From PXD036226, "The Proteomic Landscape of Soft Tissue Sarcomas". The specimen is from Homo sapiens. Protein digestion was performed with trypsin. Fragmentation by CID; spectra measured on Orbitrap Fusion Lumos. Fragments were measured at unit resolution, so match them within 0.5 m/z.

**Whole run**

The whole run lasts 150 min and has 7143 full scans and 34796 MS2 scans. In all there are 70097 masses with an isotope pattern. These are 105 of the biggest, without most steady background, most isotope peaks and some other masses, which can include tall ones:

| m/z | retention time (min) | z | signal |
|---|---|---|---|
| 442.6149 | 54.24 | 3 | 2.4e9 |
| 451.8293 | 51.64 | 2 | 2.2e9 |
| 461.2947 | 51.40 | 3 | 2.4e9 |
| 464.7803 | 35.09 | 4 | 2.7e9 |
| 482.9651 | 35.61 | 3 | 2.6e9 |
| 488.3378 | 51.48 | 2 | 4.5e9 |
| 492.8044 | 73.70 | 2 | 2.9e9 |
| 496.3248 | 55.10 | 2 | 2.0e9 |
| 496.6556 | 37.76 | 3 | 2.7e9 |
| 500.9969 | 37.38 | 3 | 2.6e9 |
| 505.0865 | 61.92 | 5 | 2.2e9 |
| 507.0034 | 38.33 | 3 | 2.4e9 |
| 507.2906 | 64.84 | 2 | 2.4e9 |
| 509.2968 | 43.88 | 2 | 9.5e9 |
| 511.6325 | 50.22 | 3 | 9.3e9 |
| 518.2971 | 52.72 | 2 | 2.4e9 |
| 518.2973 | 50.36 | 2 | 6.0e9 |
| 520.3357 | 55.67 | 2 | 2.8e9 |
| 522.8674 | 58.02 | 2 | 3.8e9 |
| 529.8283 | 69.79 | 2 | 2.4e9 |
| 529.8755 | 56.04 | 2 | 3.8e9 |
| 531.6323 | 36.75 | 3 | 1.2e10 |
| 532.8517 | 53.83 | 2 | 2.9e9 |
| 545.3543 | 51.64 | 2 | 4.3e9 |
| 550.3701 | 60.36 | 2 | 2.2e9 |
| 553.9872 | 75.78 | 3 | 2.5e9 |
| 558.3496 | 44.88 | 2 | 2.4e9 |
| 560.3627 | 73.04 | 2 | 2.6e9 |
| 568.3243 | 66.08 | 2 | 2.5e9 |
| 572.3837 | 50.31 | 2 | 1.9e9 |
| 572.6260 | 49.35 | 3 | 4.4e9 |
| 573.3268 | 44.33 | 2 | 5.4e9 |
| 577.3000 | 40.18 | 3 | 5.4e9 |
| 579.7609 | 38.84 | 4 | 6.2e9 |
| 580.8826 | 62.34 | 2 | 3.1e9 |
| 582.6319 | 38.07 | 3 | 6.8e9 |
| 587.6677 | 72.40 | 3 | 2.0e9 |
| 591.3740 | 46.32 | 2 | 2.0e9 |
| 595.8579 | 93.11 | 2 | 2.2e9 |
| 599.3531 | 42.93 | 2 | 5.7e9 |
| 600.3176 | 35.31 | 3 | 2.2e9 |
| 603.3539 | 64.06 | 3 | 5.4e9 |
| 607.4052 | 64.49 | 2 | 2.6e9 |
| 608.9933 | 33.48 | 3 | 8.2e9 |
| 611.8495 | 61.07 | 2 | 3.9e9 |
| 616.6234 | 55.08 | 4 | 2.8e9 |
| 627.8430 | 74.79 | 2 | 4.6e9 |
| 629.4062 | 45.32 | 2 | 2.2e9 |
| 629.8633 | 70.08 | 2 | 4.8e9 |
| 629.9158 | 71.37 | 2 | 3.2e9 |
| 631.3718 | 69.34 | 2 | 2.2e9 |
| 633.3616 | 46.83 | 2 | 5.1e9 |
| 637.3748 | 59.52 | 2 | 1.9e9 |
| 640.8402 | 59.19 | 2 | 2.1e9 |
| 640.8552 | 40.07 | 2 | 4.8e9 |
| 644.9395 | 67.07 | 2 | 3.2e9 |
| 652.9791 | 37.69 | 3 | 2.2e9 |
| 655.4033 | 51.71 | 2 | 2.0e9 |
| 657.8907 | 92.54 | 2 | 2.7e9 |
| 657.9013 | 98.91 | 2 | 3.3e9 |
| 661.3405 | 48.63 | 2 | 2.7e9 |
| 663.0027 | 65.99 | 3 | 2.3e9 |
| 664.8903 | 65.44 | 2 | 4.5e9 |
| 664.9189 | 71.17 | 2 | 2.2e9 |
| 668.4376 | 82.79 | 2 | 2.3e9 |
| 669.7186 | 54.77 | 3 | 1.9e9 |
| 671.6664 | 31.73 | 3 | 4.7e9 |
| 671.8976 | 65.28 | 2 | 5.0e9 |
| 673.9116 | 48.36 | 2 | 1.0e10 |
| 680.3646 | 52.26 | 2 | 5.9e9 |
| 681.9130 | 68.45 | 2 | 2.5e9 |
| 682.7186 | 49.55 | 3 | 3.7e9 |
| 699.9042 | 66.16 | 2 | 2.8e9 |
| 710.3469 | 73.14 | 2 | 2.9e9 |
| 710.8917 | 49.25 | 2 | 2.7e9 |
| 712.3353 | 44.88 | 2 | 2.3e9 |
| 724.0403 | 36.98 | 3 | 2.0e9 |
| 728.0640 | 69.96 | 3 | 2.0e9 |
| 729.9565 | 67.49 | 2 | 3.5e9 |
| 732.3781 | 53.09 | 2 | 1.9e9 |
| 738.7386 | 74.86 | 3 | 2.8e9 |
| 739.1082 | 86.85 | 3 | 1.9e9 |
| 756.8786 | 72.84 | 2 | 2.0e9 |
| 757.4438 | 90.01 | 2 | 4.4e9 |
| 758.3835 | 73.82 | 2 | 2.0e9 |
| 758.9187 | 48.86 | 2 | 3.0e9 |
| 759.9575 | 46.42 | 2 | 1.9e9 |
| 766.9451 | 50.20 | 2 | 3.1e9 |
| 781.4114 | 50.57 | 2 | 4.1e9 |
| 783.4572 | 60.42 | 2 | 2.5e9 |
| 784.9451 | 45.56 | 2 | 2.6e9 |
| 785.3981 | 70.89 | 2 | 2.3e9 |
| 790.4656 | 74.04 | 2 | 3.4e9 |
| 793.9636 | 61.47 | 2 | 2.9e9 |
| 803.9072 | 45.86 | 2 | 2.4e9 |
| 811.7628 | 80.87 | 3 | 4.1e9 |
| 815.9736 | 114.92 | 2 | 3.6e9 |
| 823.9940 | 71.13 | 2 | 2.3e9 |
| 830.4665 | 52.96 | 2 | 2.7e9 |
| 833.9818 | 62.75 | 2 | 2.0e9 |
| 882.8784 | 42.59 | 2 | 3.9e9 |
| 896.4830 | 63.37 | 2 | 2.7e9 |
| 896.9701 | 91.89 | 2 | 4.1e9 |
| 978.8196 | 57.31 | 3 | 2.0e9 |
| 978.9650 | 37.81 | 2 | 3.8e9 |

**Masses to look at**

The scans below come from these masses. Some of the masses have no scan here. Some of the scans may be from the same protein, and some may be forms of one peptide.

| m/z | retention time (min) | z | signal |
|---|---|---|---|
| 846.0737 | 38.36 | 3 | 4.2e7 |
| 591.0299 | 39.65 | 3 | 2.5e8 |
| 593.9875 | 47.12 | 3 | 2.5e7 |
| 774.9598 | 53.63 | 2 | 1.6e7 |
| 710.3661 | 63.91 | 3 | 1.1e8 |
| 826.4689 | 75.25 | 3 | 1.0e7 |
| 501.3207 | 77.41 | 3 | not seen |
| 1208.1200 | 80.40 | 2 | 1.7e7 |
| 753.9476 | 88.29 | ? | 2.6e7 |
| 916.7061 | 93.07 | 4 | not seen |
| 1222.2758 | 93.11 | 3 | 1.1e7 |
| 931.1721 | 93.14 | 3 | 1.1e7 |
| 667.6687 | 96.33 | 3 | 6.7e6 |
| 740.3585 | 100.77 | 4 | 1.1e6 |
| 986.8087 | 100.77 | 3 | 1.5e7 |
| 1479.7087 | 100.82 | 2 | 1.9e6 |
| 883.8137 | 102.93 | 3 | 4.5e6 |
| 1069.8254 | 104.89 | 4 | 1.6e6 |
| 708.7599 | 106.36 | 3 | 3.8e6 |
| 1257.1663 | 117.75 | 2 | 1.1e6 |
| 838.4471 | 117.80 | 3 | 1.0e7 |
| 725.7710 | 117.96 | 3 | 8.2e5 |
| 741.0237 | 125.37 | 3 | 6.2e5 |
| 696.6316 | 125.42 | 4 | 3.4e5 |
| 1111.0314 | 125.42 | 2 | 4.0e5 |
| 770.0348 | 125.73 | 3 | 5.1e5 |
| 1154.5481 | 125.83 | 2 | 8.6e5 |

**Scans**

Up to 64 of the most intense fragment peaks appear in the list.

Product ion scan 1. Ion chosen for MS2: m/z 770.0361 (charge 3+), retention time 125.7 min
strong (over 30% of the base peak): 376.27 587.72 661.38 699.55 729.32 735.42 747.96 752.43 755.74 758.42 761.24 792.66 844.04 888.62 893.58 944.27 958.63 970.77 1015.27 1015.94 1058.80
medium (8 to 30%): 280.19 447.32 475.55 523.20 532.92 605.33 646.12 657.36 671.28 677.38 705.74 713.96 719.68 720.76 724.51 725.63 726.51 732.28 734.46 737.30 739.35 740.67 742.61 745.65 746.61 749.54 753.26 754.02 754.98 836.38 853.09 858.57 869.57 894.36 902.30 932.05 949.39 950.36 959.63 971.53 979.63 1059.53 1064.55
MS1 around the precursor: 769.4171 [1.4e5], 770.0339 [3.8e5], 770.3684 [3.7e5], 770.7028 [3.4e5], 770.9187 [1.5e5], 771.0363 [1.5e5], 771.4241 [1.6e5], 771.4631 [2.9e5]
Annotation: 280.19 = y3 +SSS | 523.20 = y6 +TAA | 836.38 = b5 | 949.39 = b6 +L | 1064.55 = b7 +D | 792.66 = b11(2+) | 893.58 = b13(2+) +MA | 944.27 = b14(2+) +T | 979.63 = b15(2+) +A | 1015.27 = b16(2+) +A | 1058.80 = b17(2+) +S
Top candidate: (+229.16)-LC(+57.02)YVALDFENEMATAASSS
Reliability: 0.85

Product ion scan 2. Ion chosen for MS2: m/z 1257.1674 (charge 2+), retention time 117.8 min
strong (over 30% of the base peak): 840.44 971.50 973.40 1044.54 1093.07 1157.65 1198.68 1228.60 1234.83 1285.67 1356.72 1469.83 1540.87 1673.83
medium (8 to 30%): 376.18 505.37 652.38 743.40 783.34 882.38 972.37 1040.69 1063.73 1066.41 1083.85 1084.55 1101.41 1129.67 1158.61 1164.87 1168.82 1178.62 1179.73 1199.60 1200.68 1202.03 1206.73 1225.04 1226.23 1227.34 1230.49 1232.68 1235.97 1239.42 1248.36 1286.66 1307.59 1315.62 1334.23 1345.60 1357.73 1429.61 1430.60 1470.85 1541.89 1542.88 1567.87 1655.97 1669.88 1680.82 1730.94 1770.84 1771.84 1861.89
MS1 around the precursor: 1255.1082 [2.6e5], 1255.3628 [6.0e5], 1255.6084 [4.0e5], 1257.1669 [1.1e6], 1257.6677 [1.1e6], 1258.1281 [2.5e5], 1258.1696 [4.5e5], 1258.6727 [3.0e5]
Annotation: 376.18 = y1 +K(+229.16) | 505.37 = y2 +E | 652.38 = y3 +F | 783.34 = y4 +M | 840.44 = y5 +G | 971.50 = y6 +M | 1084.55 = y7 +L | 1198.68 = y8 +N | 1285.67 = y9 +S | 1356.72 = y10 +A | 1469.83 = y11 +L | 1540.87 = y12 +A | 1669.88 = y13 +E | 1770.84 = y14 +T | 1093.07 = y18(2+) | 743.40 = b5 | 973.40 = b7 +TE | 1044.54 = b8 +A | 1157.65 = b9 +L | 1228.60 = b10 +A | 1315.62 = b11 +S | 1429.61 = b12 +N | 1542.88 = b13 +L | 1673.83 = b14 +M | 1730.94 = b15 +G | 1861.89 = b16 +M | 1129.67 = a9 | 1200.68 = a10 | 1248.36 = p-H2O(2+) | 972.37 = y6 M+1 | 1158.61 = b9 M+1 | 1199.60 = y8 M+1 | 1286.66 = y9 M+1 | 1357.73 = y10 M+1 | 1430.60 = b12 M+1 | 1470.85 = y11 M+1 | 1541.89 = y12 M+1 | 1771.84 = y14 M+1
Top candidate: (+229.16)-VPSTETEALASNLMGMFEK(+229.16)
Reliability: 0.99

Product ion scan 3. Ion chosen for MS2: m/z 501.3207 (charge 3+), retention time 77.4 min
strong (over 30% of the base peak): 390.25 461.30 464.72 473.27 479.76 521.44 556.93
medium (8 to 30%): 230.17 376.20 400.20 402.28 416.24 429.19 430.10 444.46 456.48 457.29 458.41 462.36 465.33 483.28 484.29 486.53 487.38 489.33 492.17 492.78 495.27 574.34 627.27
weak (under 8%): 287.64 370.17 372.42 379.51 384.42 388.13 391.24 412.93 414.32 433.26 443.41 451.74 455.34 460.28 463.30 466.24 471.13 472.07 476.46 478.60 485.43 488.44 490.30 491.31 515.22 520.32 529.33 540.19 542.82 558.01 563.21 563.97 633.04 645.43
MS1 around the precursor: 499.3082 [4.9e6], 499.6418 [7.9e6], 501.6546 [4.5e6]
Annotation: 376.20 = y1 +K(+229.16) | 473.27 = y2 +P | 429.19 = y6(2+) | 645.43 = b4 | 627.27 = b4-H2O
Top candidate: (+229.16)-QSISLASLPK(+229.16)
Reliability: 0.65

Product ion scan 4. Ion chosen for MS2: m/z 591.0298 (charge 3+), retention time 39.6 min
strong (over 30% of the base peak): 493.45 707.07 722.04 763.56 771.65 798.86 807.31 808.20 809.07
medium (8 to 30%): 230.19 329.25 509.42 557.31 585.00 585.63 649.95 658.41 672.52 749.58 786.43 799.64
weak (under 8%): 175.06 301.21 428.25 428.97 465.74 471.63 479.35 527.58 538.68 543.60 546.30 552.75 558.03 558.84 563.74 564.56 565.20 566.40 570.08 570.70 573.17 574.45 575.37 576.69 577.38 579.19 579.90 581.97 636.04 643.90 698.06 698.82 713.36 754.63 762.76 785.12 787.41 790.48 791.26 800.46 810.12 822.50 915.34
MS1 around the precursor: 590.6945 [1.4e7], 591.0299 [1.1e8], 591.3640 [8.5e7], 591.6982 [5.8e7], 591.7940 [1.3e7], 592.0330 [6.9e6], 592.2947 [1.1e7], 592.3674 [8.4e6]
Annotation: 175.06 = y1 +R | 658.41 = y6 | 786.43 = y7 +Q | 643.90 = y9(2+) +K(+229.16)E(+14.02) | 672.52 = y10(2+) +G | 722.04 = y11(2+) +V | 329.25 = b1 +(+229.16)-V | 428.25 = b2 +V | 493.45 = b5(2+) +GK(+229.16)E(+14.02) | 557.31 = b6(2+) +Q | 649.95 = b8(2+) +GQ | 707.07 = b9(2+) +N | 763.56 = b10(2+) +L | 798.86 = b11(2+) +A | 585.00 = p-H2O(3+) | 787.41 = y7 M+1
Top candidate: (+229.16)-VVGK(+229.16)E(+14.02)QGQNLAR
Reliability: 0.80

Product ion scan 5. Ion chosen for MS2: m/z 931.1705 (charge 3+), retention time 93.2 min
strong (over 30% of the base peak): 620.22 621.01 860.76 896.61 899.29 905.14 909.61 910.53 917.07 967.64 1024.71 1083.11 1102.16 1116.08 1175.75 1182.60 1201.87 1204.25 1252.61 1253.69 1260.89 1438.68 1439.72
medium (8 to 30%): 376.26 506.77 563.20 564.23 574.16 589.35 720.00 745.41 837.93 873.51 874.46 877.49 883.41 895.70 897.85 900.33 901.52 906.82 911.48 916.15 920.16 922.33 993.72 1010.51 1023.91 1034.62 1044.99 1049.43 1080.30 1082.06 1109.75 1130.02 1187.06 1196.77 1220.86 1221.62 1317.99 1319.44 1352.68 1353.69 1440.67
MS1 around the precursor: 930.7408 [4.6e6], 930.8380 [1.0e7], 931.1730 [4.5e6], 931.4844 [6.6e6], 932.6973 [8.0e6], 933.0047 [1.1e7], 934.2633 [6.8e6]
Annotation: 589.35 = y5 | 745.41 = y7 +GV | 873.51 = y8 +Q | 1010.51 = y9 +H | 1252.61 = y12 +GGQ | 1438.68 = y14 +SV | 720.00 = y14(2+) | 1109.75 = y21(2+) | 1201.87 = y23(2+) +PS | 574.16 = b3 +(+229.16)-C(+57.02)PS | 899.29 = b6 +PPM | 1023.91 = b17(2+) | 1102.16 = b19(2+) +GV | 1175.75 = b20(2+) +F | 1204.25 = b21(2+) +G | 1260.89 = b22(2+) +L
Top candidate: (+229.16)-C(+57.02)PSPPMIN(+0.98)LISVGGQHQGVFGLPR
Reliability: 0.55
Close rivals: (+229.16)-C(+57.02)PSPPMINLISVGGQ(+0.98)HQGVFGLPR, 0.30; (+229.16)-C(+57.02)PSPPMINLISVGGQHQGVFGLPR at M+1, 0.10

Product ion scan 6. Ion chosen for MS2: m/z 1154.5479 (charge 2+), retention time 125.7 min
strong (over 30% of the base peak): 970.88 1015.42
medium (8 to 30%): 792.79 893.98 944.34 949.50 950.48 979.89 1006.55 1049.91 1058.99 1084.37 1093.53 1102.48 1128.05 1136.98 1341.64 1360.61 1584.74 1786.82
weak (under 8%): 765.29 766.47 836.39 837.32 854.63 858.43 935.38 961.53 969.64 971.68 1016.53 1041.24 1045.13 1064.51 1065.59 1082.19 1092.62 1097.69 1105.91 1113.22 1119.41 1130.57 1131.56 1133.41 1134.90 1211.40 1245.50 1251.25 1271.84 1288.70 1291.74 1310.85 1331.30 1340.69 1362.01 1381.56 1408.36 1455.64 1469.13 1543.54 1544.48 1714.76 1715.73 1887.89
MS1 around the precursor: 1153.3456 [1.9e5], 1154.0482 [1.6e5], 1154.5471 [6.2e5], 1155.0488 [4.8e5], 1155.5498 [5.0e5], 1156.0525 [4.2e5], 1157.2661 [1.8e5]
Annotation: 1543.54 = y15 | 765.29 = b4 | 949.50 = b6 +AL | 1064.51 = b7 +D | 1211.40 = b8 +F | 1340.69 = b9 +E | 1714.76 = b12 +NEM | 950.48 = y10-H2O | 1341.64 = y13-H2O | 1455.64 = y14-NH3 | 1065.59 = b7 M+1 | 1544.48 = y15 M+1
Top candidate: (+229.16)-LC(+57.02)YVALDFENEMATAASSS
Reliability: 0.90

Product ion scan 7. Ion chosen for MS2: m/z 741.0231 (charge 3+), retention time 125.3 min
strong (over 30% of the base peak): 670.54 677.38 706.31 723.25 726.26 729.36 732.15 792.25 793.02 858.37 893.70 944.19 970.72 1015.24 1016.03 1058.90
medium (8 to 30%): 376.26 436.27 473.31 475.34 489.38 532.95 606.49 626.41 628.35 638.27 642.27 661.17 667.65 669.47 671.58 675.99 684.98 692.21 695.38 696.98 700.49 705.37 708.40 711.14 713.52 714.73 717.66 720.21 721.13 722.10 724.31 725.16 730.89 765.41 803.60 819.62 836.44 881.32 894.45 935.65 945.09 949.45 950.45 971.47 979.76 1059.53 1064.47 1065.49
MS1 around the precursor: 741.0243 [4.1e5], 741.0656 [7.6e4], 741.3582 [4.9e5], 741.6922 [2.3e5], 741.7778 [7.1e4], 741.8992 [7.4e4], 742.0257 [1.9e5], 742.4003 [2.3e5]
Compared with scan 6, this peptide measures about 87.03 Da lighter. Shared peaks include scan 6's b4, b6 and b7.
Annotation: 436.27 = y5 | 638.27 = y7 +MA | 881.32 = y9 +NE | 765.41 = b4 | 836.44 = b5 +A | 949.45 = b6 +L | 1064.47 = b7 +D | 792.25 = b11(2+) | 858.37 = b12(2+) +M | 893.70 = b13(2+) +A | 944.19 = b14(2+) +T | 979.76 = b15(2+) +A | 1015.24 = b16(2+) +A | 1058.90 = b17(2+) +S | 970.72 = b15-H2O(2+) | 475.34 = a2 or b6(2+) | 1065.49 = b7 M+1
Top candidate: (+229.16)-LC(+57.02)YVALDFENEMATAASS
Reliability: 0.90

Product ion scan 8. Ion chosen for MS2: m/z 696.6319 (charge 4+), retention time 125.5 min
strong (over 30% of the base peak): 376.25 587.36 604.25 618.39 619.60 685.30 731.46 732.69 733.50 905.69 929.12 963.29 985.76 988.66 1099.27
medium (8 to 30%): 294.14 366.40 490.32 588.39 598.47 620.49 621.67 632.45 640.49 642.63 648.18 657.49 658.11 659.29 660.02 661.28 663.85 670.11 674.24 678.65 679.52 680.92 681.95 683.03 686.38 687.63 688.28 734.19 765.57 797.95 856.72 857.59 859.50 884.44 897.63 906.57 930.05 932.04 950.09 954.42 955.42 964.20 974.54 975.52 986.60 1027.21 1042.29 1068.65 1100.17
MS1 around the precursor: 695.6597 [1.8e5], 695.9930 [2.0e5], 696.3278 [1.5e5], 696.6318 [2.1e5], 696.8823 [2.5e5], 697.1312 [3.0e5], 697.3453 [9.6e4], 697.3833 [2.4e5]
Annotation: 376.25 = y1 +K(+229.16) | 490.32 = y2 +N | 587.36 = y3 +P | 294.14 = y3(2+) | 905.69 = y13(2+) | 963.29 = y14(2+) +D | 1027.21 = y15(2+) +Q | 618.39 = b4 | 731.46 = b5 +I | 859.50 = b6 +Q | 974.54 = b7 +D | 929.12 = b14(2+) | 985.76 = b15(2+) +I | 1042.29 = b16(2+) +L | 1099.27 = b17(2+) +N | 588.39 = y3 M+1 | 975.52 = b7 M+1
Top candidate: (+229.16)-GLAFIQDPDGYWIEILNPNK(+229.16) + a sodium ion in place of a proton (+21.982 Da) (site open)
Reliability: 0.40

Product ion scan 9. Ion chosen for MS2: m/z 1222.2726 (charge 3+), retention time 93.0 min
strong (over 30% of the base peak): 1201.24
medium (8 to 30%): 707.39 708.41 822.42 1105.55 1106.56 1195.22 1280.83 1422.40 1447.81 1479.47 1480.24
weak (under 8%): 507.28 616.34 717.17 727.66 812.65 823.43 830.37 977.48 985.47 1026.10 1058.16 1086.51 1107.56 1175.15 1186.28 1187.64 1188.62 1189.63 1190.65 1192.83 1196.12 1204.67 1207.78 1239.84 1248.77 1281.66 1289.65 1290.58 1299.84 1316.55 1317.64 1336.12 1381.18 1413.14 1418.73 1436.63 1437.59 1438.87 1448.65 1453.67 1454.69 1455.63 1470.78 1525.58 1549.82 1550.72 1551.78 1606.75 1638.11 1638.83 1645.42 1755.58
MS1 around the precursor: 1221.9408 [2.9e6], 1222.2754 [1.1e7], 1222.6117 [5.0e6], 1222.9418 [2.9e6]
Annotation: none made
Top candidate: no confident match

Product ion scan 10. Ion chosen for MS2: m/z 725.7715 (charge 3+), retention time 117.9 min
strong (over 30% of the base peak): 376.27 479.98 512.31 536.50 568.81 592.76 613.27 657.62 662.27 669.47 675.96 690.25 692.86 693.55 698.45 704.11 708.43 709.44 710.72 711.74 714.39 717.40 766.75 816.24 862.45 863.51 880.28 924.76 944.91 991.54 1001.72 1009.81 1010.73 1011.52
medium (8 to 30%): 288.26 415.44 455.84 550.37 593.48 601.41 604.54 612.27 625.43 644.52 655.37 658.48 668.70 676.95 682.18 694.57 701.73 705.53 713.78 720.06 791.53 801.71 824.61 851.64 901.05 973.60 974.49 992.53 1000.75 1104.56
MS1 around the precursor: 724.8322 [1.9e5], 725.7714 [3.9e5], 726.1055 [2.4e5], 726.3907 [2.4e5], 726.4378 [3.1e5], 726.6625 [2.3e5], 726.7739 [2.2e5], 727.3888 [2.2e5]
Annotation: 288.26 = y2 +LR | 644.52 = y5 +VQE | 791.53 = y6 +F | 862.45 = y7 +A | 991.54 = y8 +E | 1104.56 = y9 +I | 415.44 = b3(2+) +(+229.16)-VK(+229.16)E(+14.02) | 479.98 = b4(2+) +E | 536.50 = b5(2+) +I | 657.62 = b7(2+) +IE | 692.86 = b8(2+) +A | 766.75 = b9(2+) +F | 816.24 = b10(2+) +V | 880.28 = b11(2+) +Q | 944.91 = b12(2+) +E | 720.06 = p-H2O(3+) | 992.53 = y8 M+1
Top candidate: (+229.16)-VK(+229.16)E(+14.02)EIIEAFVQELR
Reliability: 0.75
Close rivals: (+229.16)-VK(+229.16)EE(+14.02)IIEAFVQELR, 0.15
The peaks do not settle the modification site.

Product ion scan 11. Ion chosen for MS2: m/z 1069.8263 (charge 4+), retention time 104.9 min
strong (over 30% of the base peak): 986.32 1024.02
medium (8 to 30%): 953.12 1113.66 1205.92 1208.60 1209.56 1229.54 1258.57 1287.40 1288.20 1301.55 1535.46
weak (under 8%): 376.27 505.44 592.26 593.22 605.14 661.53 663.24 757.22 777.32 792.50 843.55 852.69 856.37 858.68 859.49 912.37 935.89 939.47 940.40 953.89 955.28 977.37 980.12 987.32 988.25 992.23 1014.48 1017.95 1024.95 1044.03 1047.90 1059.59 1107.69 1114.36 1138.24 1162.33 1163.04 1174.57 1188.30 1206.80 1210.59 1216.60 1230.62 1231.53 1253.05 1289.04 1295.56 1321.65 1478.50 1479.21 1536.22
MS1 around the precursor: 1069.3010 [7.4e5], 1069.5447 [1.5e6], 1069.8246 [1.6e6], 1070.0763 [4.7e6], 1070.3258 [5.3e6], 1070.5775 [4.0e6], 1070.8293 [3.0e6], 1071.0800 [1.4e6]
Annotation: 376.27 = y1 +K(+229.16) | 505.44 = y2 +E | 592.26 = y3 +S | 663.24 = y4 +A | 792.50 = y5 +E | 939.47 = y6 +F | 1208.60 = y9 +PTA | 1321.65 = y10 +L | 661.53 = y10(2+) | 1287.40 = b21(2+) | 953.12 = b24(3+) +PGE | 1478.50 = b25(2+) +V | 986.32 = b25(3+) | 1024.02 = b26(3+) +L | 1113.66 = b29(3+) +PTA | 940.40 = y6 M+1 | 1209.56 = y9 M+1
Top candidate: (+229.16)-LGTIRPSSSVMNMHEIYTVLNPGEVLPTAFEASEK(+229.16)
Reliability: 0.90

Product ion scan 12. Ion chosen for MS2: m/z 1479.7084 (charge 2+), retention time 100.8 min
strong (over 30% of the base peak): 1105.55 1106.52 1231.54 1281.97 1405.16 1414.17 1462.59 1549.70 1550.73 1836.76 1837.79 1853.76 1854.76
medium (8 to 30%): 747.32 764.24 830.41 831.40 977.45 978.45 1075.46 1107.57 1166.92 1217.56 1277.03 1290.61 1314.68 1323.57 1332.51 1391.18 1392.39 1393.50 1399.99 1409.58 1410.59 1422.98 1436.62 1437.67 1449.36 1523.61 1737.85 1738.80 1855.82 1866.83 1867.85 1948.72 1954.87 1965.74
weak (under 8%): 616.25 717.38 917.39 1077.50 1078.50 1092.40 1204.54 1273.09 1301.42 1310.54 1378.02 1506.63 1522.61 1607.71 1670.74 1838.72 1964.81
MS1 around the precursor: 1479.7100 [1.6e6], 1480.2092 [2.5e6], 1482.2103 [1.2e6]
Annotation: 764.24 = y6 | 1092.40 = y10 | 1409.58 = y13 +GME | 1522.61 = y14 +I | 1853.76 = y17 +PSF | 616.25 = b3 +(+229.16)-C(+57.02)PE | 717.38 = b4 +T | 830.41 = b5 +L | 977.45 = b6 +F | 1105.55 = b7 +Q | 1436.62 = b10 +PSF | 1549.70 = b11 +I | 1737.85 = b13 +GM | 1866.83 = b14 +E | 1231.54 = b20(2+) | 1414.17 = b23(2+) +TTY | 747.32 = y6-NH3 | 917.39 = y8-NH3 | 1075.46 = y10-NH3 | 1204.54 = y11-NH3 | 1836.76 = y17-NH3 | 1964.81 = y18-NH3 | 1077.50 = a7 | 831.40 = b5 M+1 | 978.45 = b6 M+1 | 1106.52 = b7 M+1 | 1410.59 = y13 M+1 | 1437.67 = b10 M+1 | 1738.80 = b13 M+1 | 1837.79 = y17-NH3 M+1
Top candidate: (+229.16)-C(+57.02)PETLFQPSFIGMESAGIHETTYN
Reliability: 0.99

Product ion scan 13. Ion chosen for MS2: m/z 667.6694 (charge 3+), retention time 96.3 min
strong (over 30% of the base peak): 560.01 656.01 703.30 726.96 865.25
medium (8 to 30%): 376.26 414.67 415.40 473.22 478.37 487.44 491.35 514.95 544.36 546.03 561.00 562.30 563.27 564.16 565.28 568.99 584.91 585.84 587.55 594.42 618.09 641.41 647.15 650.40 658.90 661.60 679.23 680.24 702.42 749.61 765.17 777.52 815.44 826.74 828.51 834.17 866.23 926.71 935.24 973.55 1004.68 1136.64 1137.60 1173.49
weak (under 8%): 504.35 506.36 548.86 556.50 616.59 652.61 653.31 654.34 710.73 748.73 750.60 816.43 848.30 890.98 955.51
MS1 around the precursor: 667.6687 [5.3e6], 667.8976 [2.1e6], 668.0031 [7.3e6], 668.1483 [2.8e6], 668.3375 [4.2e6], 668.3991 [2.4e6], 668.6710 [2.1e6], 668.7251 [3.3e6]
Annotation: 564.16 = y4 | 679.23 = y5 +D | 865.25 = y6 +W | 514.95 = y7(2+) +Y | 650.40 = y10(2+) +LGT | 506.36 = b2 +(+229.16)-IY | 702.42 = b4 +PV | 815.44 = b5 +L | 973.55 = b7 +GT | 487.44 = b7(2+) | 1136.64 = b8 +Y | 568.99 = b8(2+) | 848.30 = y6-NH3 | 955.51 = b7-H2O | 560.01 = b8-H2O(2+) | 478.37 = b7-H2O(2+) or a2 | 680.24 = y5 M+1 | 816.43 = b5 M+1 | 866.23 = y6 M+1 | 1137.60 = b8 M+1
Top candidate: (+229.16)-IYPVLGTYWDNC(+57.02)N(+0.98)R
Reliability: 0.55
Close rivals: (+229.16)-IYPVLGTYWDN(+0.98)C(+57.02)NR, 0.40
The peaks do not settle the modification site.

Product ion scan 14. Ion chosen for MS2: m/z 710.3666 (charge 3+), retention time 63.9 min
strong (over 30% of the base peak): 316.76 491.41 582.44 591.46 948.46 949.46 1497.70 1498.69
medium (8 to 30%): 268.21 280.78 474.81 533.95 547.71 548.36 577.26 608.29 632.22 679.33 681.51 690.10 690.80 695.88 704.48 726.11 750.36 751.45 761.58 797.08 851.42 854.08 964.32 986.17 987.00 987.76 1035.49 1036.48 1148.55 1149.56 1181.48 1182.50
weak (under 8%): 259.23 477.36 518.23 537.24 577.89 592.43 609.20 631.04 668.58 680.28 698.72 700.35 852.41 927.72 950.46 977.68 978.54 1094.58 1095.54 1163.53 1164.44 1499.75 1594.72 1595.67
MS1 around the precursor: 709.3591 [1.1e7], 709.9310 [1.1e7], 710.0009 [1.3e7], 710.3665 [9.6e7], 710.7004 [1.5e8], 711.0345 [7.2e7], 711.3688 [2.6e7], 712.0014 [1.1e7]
Annotation: 537.24 = y4 | 608.29 = y5 +A | 679.33 = y6 +A | 750.36 = y7 +A | 851.42 = y8 +T | 948.46 = y9 +P | 474.81 = y9(2+) | 1035.49 = y10 +S | 518.23 = y10(2+) | 1148.55 = y11 +L | 1497.70 = y14 +GYE | 632.22 = b3 +(+229.16)-MRN(+0.98) | 316.76 = b3(2+) | 852.41 = b5 +GY | 491.41 = b6(2+) +E | 1094.58 = b7 +L | 547.71 = b7(2+) | 1181.48 = b8 +S | 591.46 = b8(2+) | 690.80 = b10(2+) +PT | 726.11 = b11(2+) +A | 761.58 = b12(2+) +A | 797.08 = b13(2+) +A | 854.08 = b14(2+) +N | 927.72 = b15(2+) +F | 1594.72 = y15-H2O | 964.32 = b6-NH3 | 1163.53 = b8-H2O | 1164.44 = b8-NH3 | 582.44 = b8-H2O(2+) | 681.51 = b10-H2O(2+) | 704.48 = p-H2O(3+) | 609.20 = y5 M+1 | 680.28 = y6 M+1 | 751.45 = y7 M+1 | 949.46 = y9 M+1 | 1036.48 = y10 M+1 | 1095.54 = b7 M+1 | 1149.56 = y11 M+1 | 1182.50 = b8 M+1 | 1498.69 = y14 M+1
Top candidate: (+229.16)-MRN(+0.98)GYELSPTAAANFTR
Reliability: 0.90

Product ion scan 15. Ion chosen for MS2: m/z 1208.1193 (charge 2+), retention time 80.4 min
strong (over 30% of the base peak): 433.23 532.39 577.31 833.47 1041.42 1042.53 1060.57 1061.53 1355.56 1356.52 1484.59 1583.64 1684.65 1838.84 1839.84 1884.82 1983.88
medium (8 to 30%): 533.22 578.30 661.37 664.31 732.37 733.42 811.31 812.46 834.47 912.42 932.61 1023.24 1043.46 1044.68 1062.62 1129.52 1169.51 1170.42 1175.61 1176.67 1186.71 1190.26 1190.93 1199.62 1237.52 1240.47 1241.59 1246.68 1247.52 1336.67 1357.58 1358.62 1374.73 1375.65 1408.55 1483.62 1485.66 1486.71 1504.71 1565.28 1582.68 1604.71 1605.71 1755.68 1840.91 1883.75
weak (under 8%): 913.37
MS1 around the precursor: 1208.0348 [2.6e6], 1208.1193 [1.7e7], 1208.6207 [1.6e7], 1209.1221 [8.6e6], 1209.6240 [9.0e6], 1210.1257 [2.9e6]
Annotation: 433.23 = y2 +GK(+229.16) | 532.39 = y3 +V | 661.37 = y4 +E | 732.37 = y5 +A | 833.47 = y6 +T | 932.61 = y7 +V | 1060.57 = y8 +Q | 1175.61 = y9 +D | 1246.68 = y10 +A | 1374.73 = y11 +Q | 1604.71 = y13 +TE | 1838.84 = y15 +SF | 577.31 = b3 +(+229.16)-MTD | 664.31 = b4 +S | 811.31 = b5 +F | 912.42 = b6 +T | 1041.42 = b7 +E | 1169.51 = b8 +Q | 1240.47 = b9 +A | 1355.56 = b10 +D | 1483.62 = b11 +Q | 1582.68 = b12 +V | 1883.75 = b15 +TAE | 1042.53 = y8-H2O | 533.22 = y3 M+1 | 578.30 = b3 M+1 | 733.42 = y5 M+1 | 834.47 = y6 M+1 | 913.37 = b6 M+1 | 1043.46 = y8-H2O M+1 | 1176.67 = y9 M+1
Top candidate: (+229.16)-MTDSFTEQADQVTAEVGK(+229.16)
Reliability: 0.99

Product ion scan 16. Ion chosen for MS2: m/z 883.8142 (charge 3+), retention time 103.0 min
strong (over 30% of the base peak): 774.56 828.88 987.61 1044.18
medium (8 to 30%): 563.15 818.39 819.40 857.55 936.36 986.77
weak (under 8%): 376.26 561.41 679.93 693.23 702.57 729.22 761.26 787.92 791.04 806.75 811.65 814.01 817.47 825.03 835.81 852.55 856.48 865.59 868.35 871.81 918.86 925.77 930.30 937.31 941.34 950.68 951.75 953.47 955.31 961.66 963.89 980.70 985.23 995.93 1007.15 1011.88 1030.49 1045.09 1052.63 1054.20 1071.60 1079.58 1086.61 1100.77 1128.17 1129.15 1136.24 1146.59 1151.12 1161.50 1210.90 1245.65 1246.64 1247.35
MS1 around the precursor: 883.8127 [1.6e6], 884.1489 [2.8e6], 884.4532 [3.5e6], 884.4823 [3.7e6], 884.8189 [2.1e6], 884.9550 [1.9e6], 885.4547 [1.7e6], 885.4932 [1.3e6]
Annotation: 563.15 = y4 | 857.55 = y12(2+) | 986.77 = y14(2+) +EE | 1100.77 = y16(2+) +PM | 936.36 = b6 | 1146.59 = b8 +PL | 1245.65 = b9 +V | 987.61 = b13(2+) | 1044.18 = b14(2+) +L | 774.56 = b16(3+) +PH | 828.88 = b17(3+) +Y | 937.31 = b6 M+1
Top candidate: (+229.16)-YGPMEEPLVIE(+14.02)K(+229.16)DLPHYF
Reliability: 0.70
Close rivals: (+229.16)-YGPMEEPLVIEK(+229.16)D(+14.02)LPHYF, 0.15
The peaks do not settle the modification site.

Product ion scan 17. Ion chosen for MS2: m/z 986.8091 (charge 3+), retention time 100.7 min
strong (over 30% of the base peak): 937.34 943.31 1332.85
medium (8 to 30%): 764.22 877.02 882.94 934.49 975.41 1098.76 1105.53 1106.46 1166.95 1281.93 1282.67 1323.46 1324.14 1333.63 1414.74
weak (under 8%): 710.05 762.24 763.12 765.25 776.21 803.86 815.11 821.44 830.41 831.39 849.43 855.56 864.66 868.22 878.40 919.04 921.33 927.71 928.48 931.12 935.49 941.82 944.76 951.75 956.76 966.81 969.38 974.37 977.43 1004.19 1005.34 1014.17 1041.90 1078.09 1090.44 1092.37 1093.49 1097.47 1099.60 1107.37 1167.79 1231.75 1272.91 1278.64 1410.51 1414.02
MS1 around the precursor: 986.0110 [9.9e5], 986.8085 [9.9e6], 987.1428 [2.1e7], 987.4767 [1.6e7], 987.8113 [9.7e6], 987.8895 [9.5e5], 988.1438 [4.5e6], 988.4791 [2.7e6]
Same neutral mass as scan 12, in a different charge state and at about the same time. Recurring here: that scan's b5, b7, y6 and y10.
Annotation: 764.22 = y6 | 934.49 = y8 +GI | 1005.34 = y9 +A | 1092.37 = y10 +S | 830.41 = b5 | 1105.53 = b7 +FQ | 1166.95 = b19(2+) | 1281.93 = b21(2+) +ET | 1323.46 = b22-H2O(2+) or b22-NH3(2+) | 765.25 = y6 M+1 | 831.39 = b5 M+1 | 935.49 = y8 M+1 | 1093.49 = y10 M+1
Top candidate: (+229.16)-C(+57.02)PETLFQPSFIGMESAGIHETTYN
Reliability: 0.99

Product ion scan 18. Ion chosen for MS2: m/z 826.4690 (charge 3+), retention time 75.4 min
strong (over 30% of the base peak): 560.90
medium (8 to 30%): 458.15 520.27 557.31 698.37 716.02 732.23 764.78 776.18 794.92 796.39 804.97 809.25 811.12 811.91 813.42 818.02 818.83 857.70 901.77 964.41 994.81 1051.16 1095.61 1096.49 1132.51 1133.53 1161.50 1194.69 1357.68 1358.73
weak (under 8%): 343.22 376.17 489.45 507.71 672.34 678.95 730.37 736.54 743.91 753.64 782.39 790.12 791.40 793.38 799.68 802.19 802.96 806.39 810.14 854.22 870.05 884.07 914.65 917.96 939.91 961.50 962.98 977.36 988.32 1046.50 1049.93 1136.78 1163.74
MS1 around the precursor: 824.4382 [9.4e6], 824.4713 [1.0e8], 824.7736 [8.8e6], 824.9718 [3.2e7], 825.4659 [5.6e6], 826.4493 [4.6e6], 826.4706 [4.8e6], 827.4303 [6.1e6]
Annotation: none made
Top candidate: unassigned

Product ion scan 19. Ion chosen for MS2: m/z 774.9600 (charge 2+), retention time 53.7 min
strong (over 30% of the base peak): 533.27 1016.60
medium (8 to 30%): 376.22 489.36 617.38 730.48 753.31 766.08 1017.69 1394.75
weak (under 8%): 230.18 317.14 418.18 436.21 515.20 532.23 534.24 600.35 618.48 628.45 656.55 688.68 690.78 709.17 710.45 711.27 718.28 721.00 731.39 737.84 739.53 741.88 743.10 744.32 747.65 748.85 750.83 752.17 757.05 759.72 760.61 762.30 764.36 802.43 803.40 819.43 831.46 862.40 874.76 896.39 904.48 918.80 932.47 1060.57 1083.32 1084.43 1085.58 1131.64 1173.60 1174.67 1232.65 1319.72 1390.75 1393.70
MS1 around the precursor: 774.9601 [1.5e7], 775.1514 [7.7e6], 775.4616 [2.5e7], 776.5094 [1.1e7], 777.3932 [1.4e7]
Annotation: 376.22 = y1 +K(+229.16) | 489.36 = y2 +L | 617.38 = y3 +Q | 730.48 = y4 +I | 831.46 = y5 +T | 1016.60 = y7 +GQ | 1131.64 = y8 +N(+0.98) | 1232.65 = y9 +T | 317.14 = b1 +(+229.16)-S | 418.18 = b2 +T | 533.27 = b3 +N(+0.98) | 718.28 = b5 +GQ | 819.43 = b6 +T | 932.47 = b7 +I | 1060.57 = b8 +Q | 1173.60 = b9 +L | 600.35 = y3-NH3 | 515.20 = b3-H2O | 802.43 = b6-NH3 | 904.48 = a7 | 766.08 = p-H2O(2+) | 534.24 = b3 M+1 | 618.48 = y3 M+1 | 731.39 = y4 M+1 | 1017.69 = y7 M+1 | 1174.67 = b9 M+1
Top candidate: (+229.16)-STN(+0.98)GQTIQLK(+229.16)
Reliability: 0.90
Close rivals: (+229.16)-STNGQ(+0.98)TIQLK(+229.16), 0.05
The peaks do not settle the modification site.

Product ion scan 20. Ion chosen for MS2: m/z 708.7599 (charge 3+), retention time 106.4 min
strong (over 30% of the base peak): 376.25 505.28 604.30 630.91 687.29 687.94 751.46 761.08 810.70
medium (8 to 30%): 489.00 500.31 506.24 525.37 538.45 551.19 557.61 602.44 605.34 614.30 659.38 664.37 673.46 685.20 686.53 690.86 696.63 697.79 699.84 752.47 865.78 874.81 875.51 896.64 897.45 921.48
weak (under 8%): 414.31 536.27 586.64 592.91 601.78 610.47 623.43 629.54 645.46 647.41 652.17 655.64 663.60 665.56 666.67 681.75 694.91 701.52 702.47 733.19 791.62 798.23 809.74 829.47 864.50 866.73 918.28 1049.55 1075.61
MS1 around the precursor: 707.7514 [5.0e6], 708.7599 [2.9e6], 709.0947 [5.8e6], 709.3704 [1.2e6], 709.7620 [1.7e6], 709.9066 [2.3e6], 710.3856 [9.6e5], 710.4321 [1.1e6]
Annotation: 376.25 = y1 +K(+229.16) | 505.28 = y2 +E | 604.30 = y3 +V | 751.46 = y4 +F | 864.50 = y5 +I | 921.48 = y6 +G | 1049.55 = y7 +Q | 525.37 = y7(2+) | 701.52 = b5 | 829.47 = b6 +Q | 489.00 = b7(2+) +F | 1075.61 = b8 +V | 538.45 = b8(2+) | 630.91 = b10(2+) +QG | 687.29 = b11(2+) +I | 761.08 = b12(2+) +F | 810.70 = b13(2+) +V | 673.46 = a5 | 602.44 = b4 or b9(2+) | 506.24 = y2 M+1 | 605.34 = y3 M+1 | 752.47 = y4 M+1
Top candidate: (+229.16)-SALTVQFVQGIFVEK(+229.16)
Reliability: 0.99

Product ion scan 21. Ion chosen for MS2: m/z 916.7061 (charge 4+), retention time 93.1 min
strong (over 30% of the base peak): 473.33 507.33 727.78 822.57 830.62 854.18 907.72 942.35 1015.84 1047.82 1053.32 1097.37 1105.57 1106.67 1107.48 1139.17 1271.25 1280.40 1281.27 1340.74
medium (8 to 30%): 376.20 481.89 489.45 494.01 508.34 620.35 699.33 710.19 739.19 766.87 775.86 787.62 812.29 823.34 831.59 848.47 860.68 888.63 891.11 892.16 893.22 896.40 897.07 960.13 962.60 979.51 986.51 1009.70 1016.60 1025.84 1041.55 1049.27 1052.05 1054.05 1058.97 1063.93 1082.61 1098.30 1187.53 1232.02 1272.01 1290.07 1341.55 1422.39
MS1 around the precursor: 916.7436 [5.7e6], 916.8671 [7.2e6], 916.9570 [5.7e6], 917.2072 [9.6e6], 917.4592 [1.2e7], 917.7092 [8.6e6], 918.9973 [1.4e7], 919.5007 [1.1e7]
Annotation: 376.20 = y1 +K(+229.16) | 507.33 = y2 +M | 620.35 = y3 +I | 822.57 = y5 +N(+0.98)S | 1187.53 = y8 +TTY | 1232.02 = y20(2+) | 1280.40 = y21(2+) +P | 854.18 = y21(3+) | 830.62 = b5 | 1105.57 = b7 +FQ | 942.35 = b14(2+) | 1290.07 = b21(2+) | 699.33 = b4-H2O | 1097.37 = b18-H2O(2+) | 489.45 = b6(2+) or y2-H2O | 812.29 = b5-H2O or y12(2+) | 831.59 = b5 M+1
Top candidate: (+229.16)-C(+57.02)PETLFQPSFIGM(+15.99)ESAGIHETTYN(+0.98)SIMK(+229.16)
Reliability: 0.35
Close rivals: (+229.16)-C(+57.02)PETLFQP(+15.99)SFIGMESAGIHETTYN(+0.98)SIMK(+229.16), 0.25; (+229.16)-C(+57.02)PETLFQ(+0.98)PSFIGM(+15.99)ESAGIHETTYNSIMK(+229.16), 0.10
The peaks do not settle the modification site.

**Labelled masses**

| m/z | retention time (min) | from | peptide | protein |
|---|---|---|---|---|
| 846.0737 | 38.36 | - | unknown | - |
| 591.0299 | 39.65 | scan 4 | (+229.16)-VVGK(+229.16)E(+14.02)QGQNLAR (uncertain) | RAP1A (or a close relative), if the peptide is right |
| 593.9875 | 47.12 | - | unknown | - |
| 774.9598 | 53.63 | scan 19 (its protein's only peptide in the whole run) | (+229.16)-STN(+0.98)GQTIQLK(+229.16) (site uncertain) | OMD (rests on one peptide) |
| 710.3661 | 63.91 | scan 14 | (+229.16)-MRN(+0.98)GYELSPTAAANFTR | PSMB2 |
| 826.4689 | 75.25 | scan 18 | unknown | - |
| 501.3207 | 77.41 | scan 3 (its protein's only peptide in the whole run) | (+229.16)-QSISLASLPK(+229.16) (uncertain) | TLR3, if the peptide is right (rests on one peptide) |
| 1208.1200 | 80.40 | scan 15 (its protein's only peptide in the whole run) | (+229.16)-MTDSFTEQADQVTAEVGK(+229.16) | QDPR (rests on one peptide) |
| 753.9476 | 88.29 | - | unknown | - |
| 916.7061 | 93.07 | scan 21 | (+229.16)-C(+57.02)PETLFQPSFIGM(+15.99)ESAGIHETTYN(+0.98)SIMK(+229.16) (only a guess) | ACTA1 (or a close relative), if the peptide is right |
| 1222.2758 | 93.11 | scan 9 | unknown | - |
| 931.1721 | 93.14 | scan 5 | (+229.16)-C(+57.02)PSPPMIN(+0.98)LISVGGQHQGVFGLPR (modification uncertain) | PPT1 |
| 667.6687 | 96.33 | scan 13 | (+229.16)-IYPVLGTYWDNC(+57.02)N(+0.98)R (site uncertain) | TINAGL1 |
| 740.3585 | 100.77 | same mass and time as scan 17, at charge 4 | (+229.16)-C(+57.02)PETLFQPSFIGMESAGIHETTYN | ACTA1 (or a close relative) |
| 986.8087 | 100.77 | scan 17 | (+229.16)-C(+57.02)PETLFQPSFIGMESAGIHETTYN | ACTA1 (or a close relative) |
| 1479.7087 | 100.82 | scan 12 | (+229.16)-C(+57.02)PETLFQPSFIGMESAGIHETTYN | ACTA1 (or a close relative) |
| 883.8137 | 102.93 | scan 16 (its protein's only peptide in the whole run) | (+229.16)-YGPMEEPLVIE(+14.02)K(+229.16)DLPHYF (site uncertain) | GPX4 (rests on one peptide) |
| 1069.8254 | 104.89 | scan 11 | (+229.16)-LGTIRPSSSVMNMHEIYTVLNPGEVLPTAFEASEK(+229.16) | TINAGL1 |
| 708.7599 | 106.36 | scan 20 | (+229.16)-SALTVQFVQGIFVEK(+229.16) | RAP1A (or a close relative) |
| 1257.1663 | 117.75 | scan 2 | (+229.16)-VPSTETEALASNLMGMFEK(+229.16) | GDI1 |
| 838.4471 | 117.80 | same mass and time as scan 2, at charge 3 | (+229.16)-VPSTETEALASNLMGMFEK(+229.16) | GDI1 |
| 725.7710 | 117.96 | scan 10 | (+229.16)-VK(+229.16)E(+14.02)EIIEAFVQELR (site uncertain) | VASP |
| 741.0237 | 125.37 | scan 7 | (+229.16)-LC(+57.02)YVALDFENEMATAASS | ACTA1 (or a close relative) |
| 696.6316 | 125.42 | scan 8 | (+229.16)-GLAFIQDPDGYWIEILNPNK(+229.16) + a sodium ion in place of a proton (+21.982 Da) (site open) (only a guess) | GLO1, if the peptide is right |
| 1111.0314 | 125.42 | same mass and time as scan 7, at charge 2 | (+229.16)-LC(+57.02)YVALDFENEMATAASS | ACTA1 (or a close relative) |
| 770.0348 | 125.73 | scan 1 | (+229.16)-LC(+57.02)YVALDFENEMATAASSS | ACTA1 (or a close relative) |
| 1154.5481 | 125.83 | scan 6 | (+229.16)-LC(+57.02)YVALDFENEMATAASSS | ACTA1 (or a close relative) |

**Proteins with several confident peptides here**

- Scans 1, 6, 7, 12 and 17: 3 peptides of Actin, alpha skeletal muscle (ACTA1, P68133). These scans cover residues 218-236 and 259-282 of its 377 residues. Each could also come from a close relative. Scan 21 may belong here too.
- Scans 11 and 13: 2 peptides of Tubulointerstitial nephritis antigen-like (TINAGL1, Q9GZM7). These scans cover residues 111-124 and 178-212 of its 467 residues.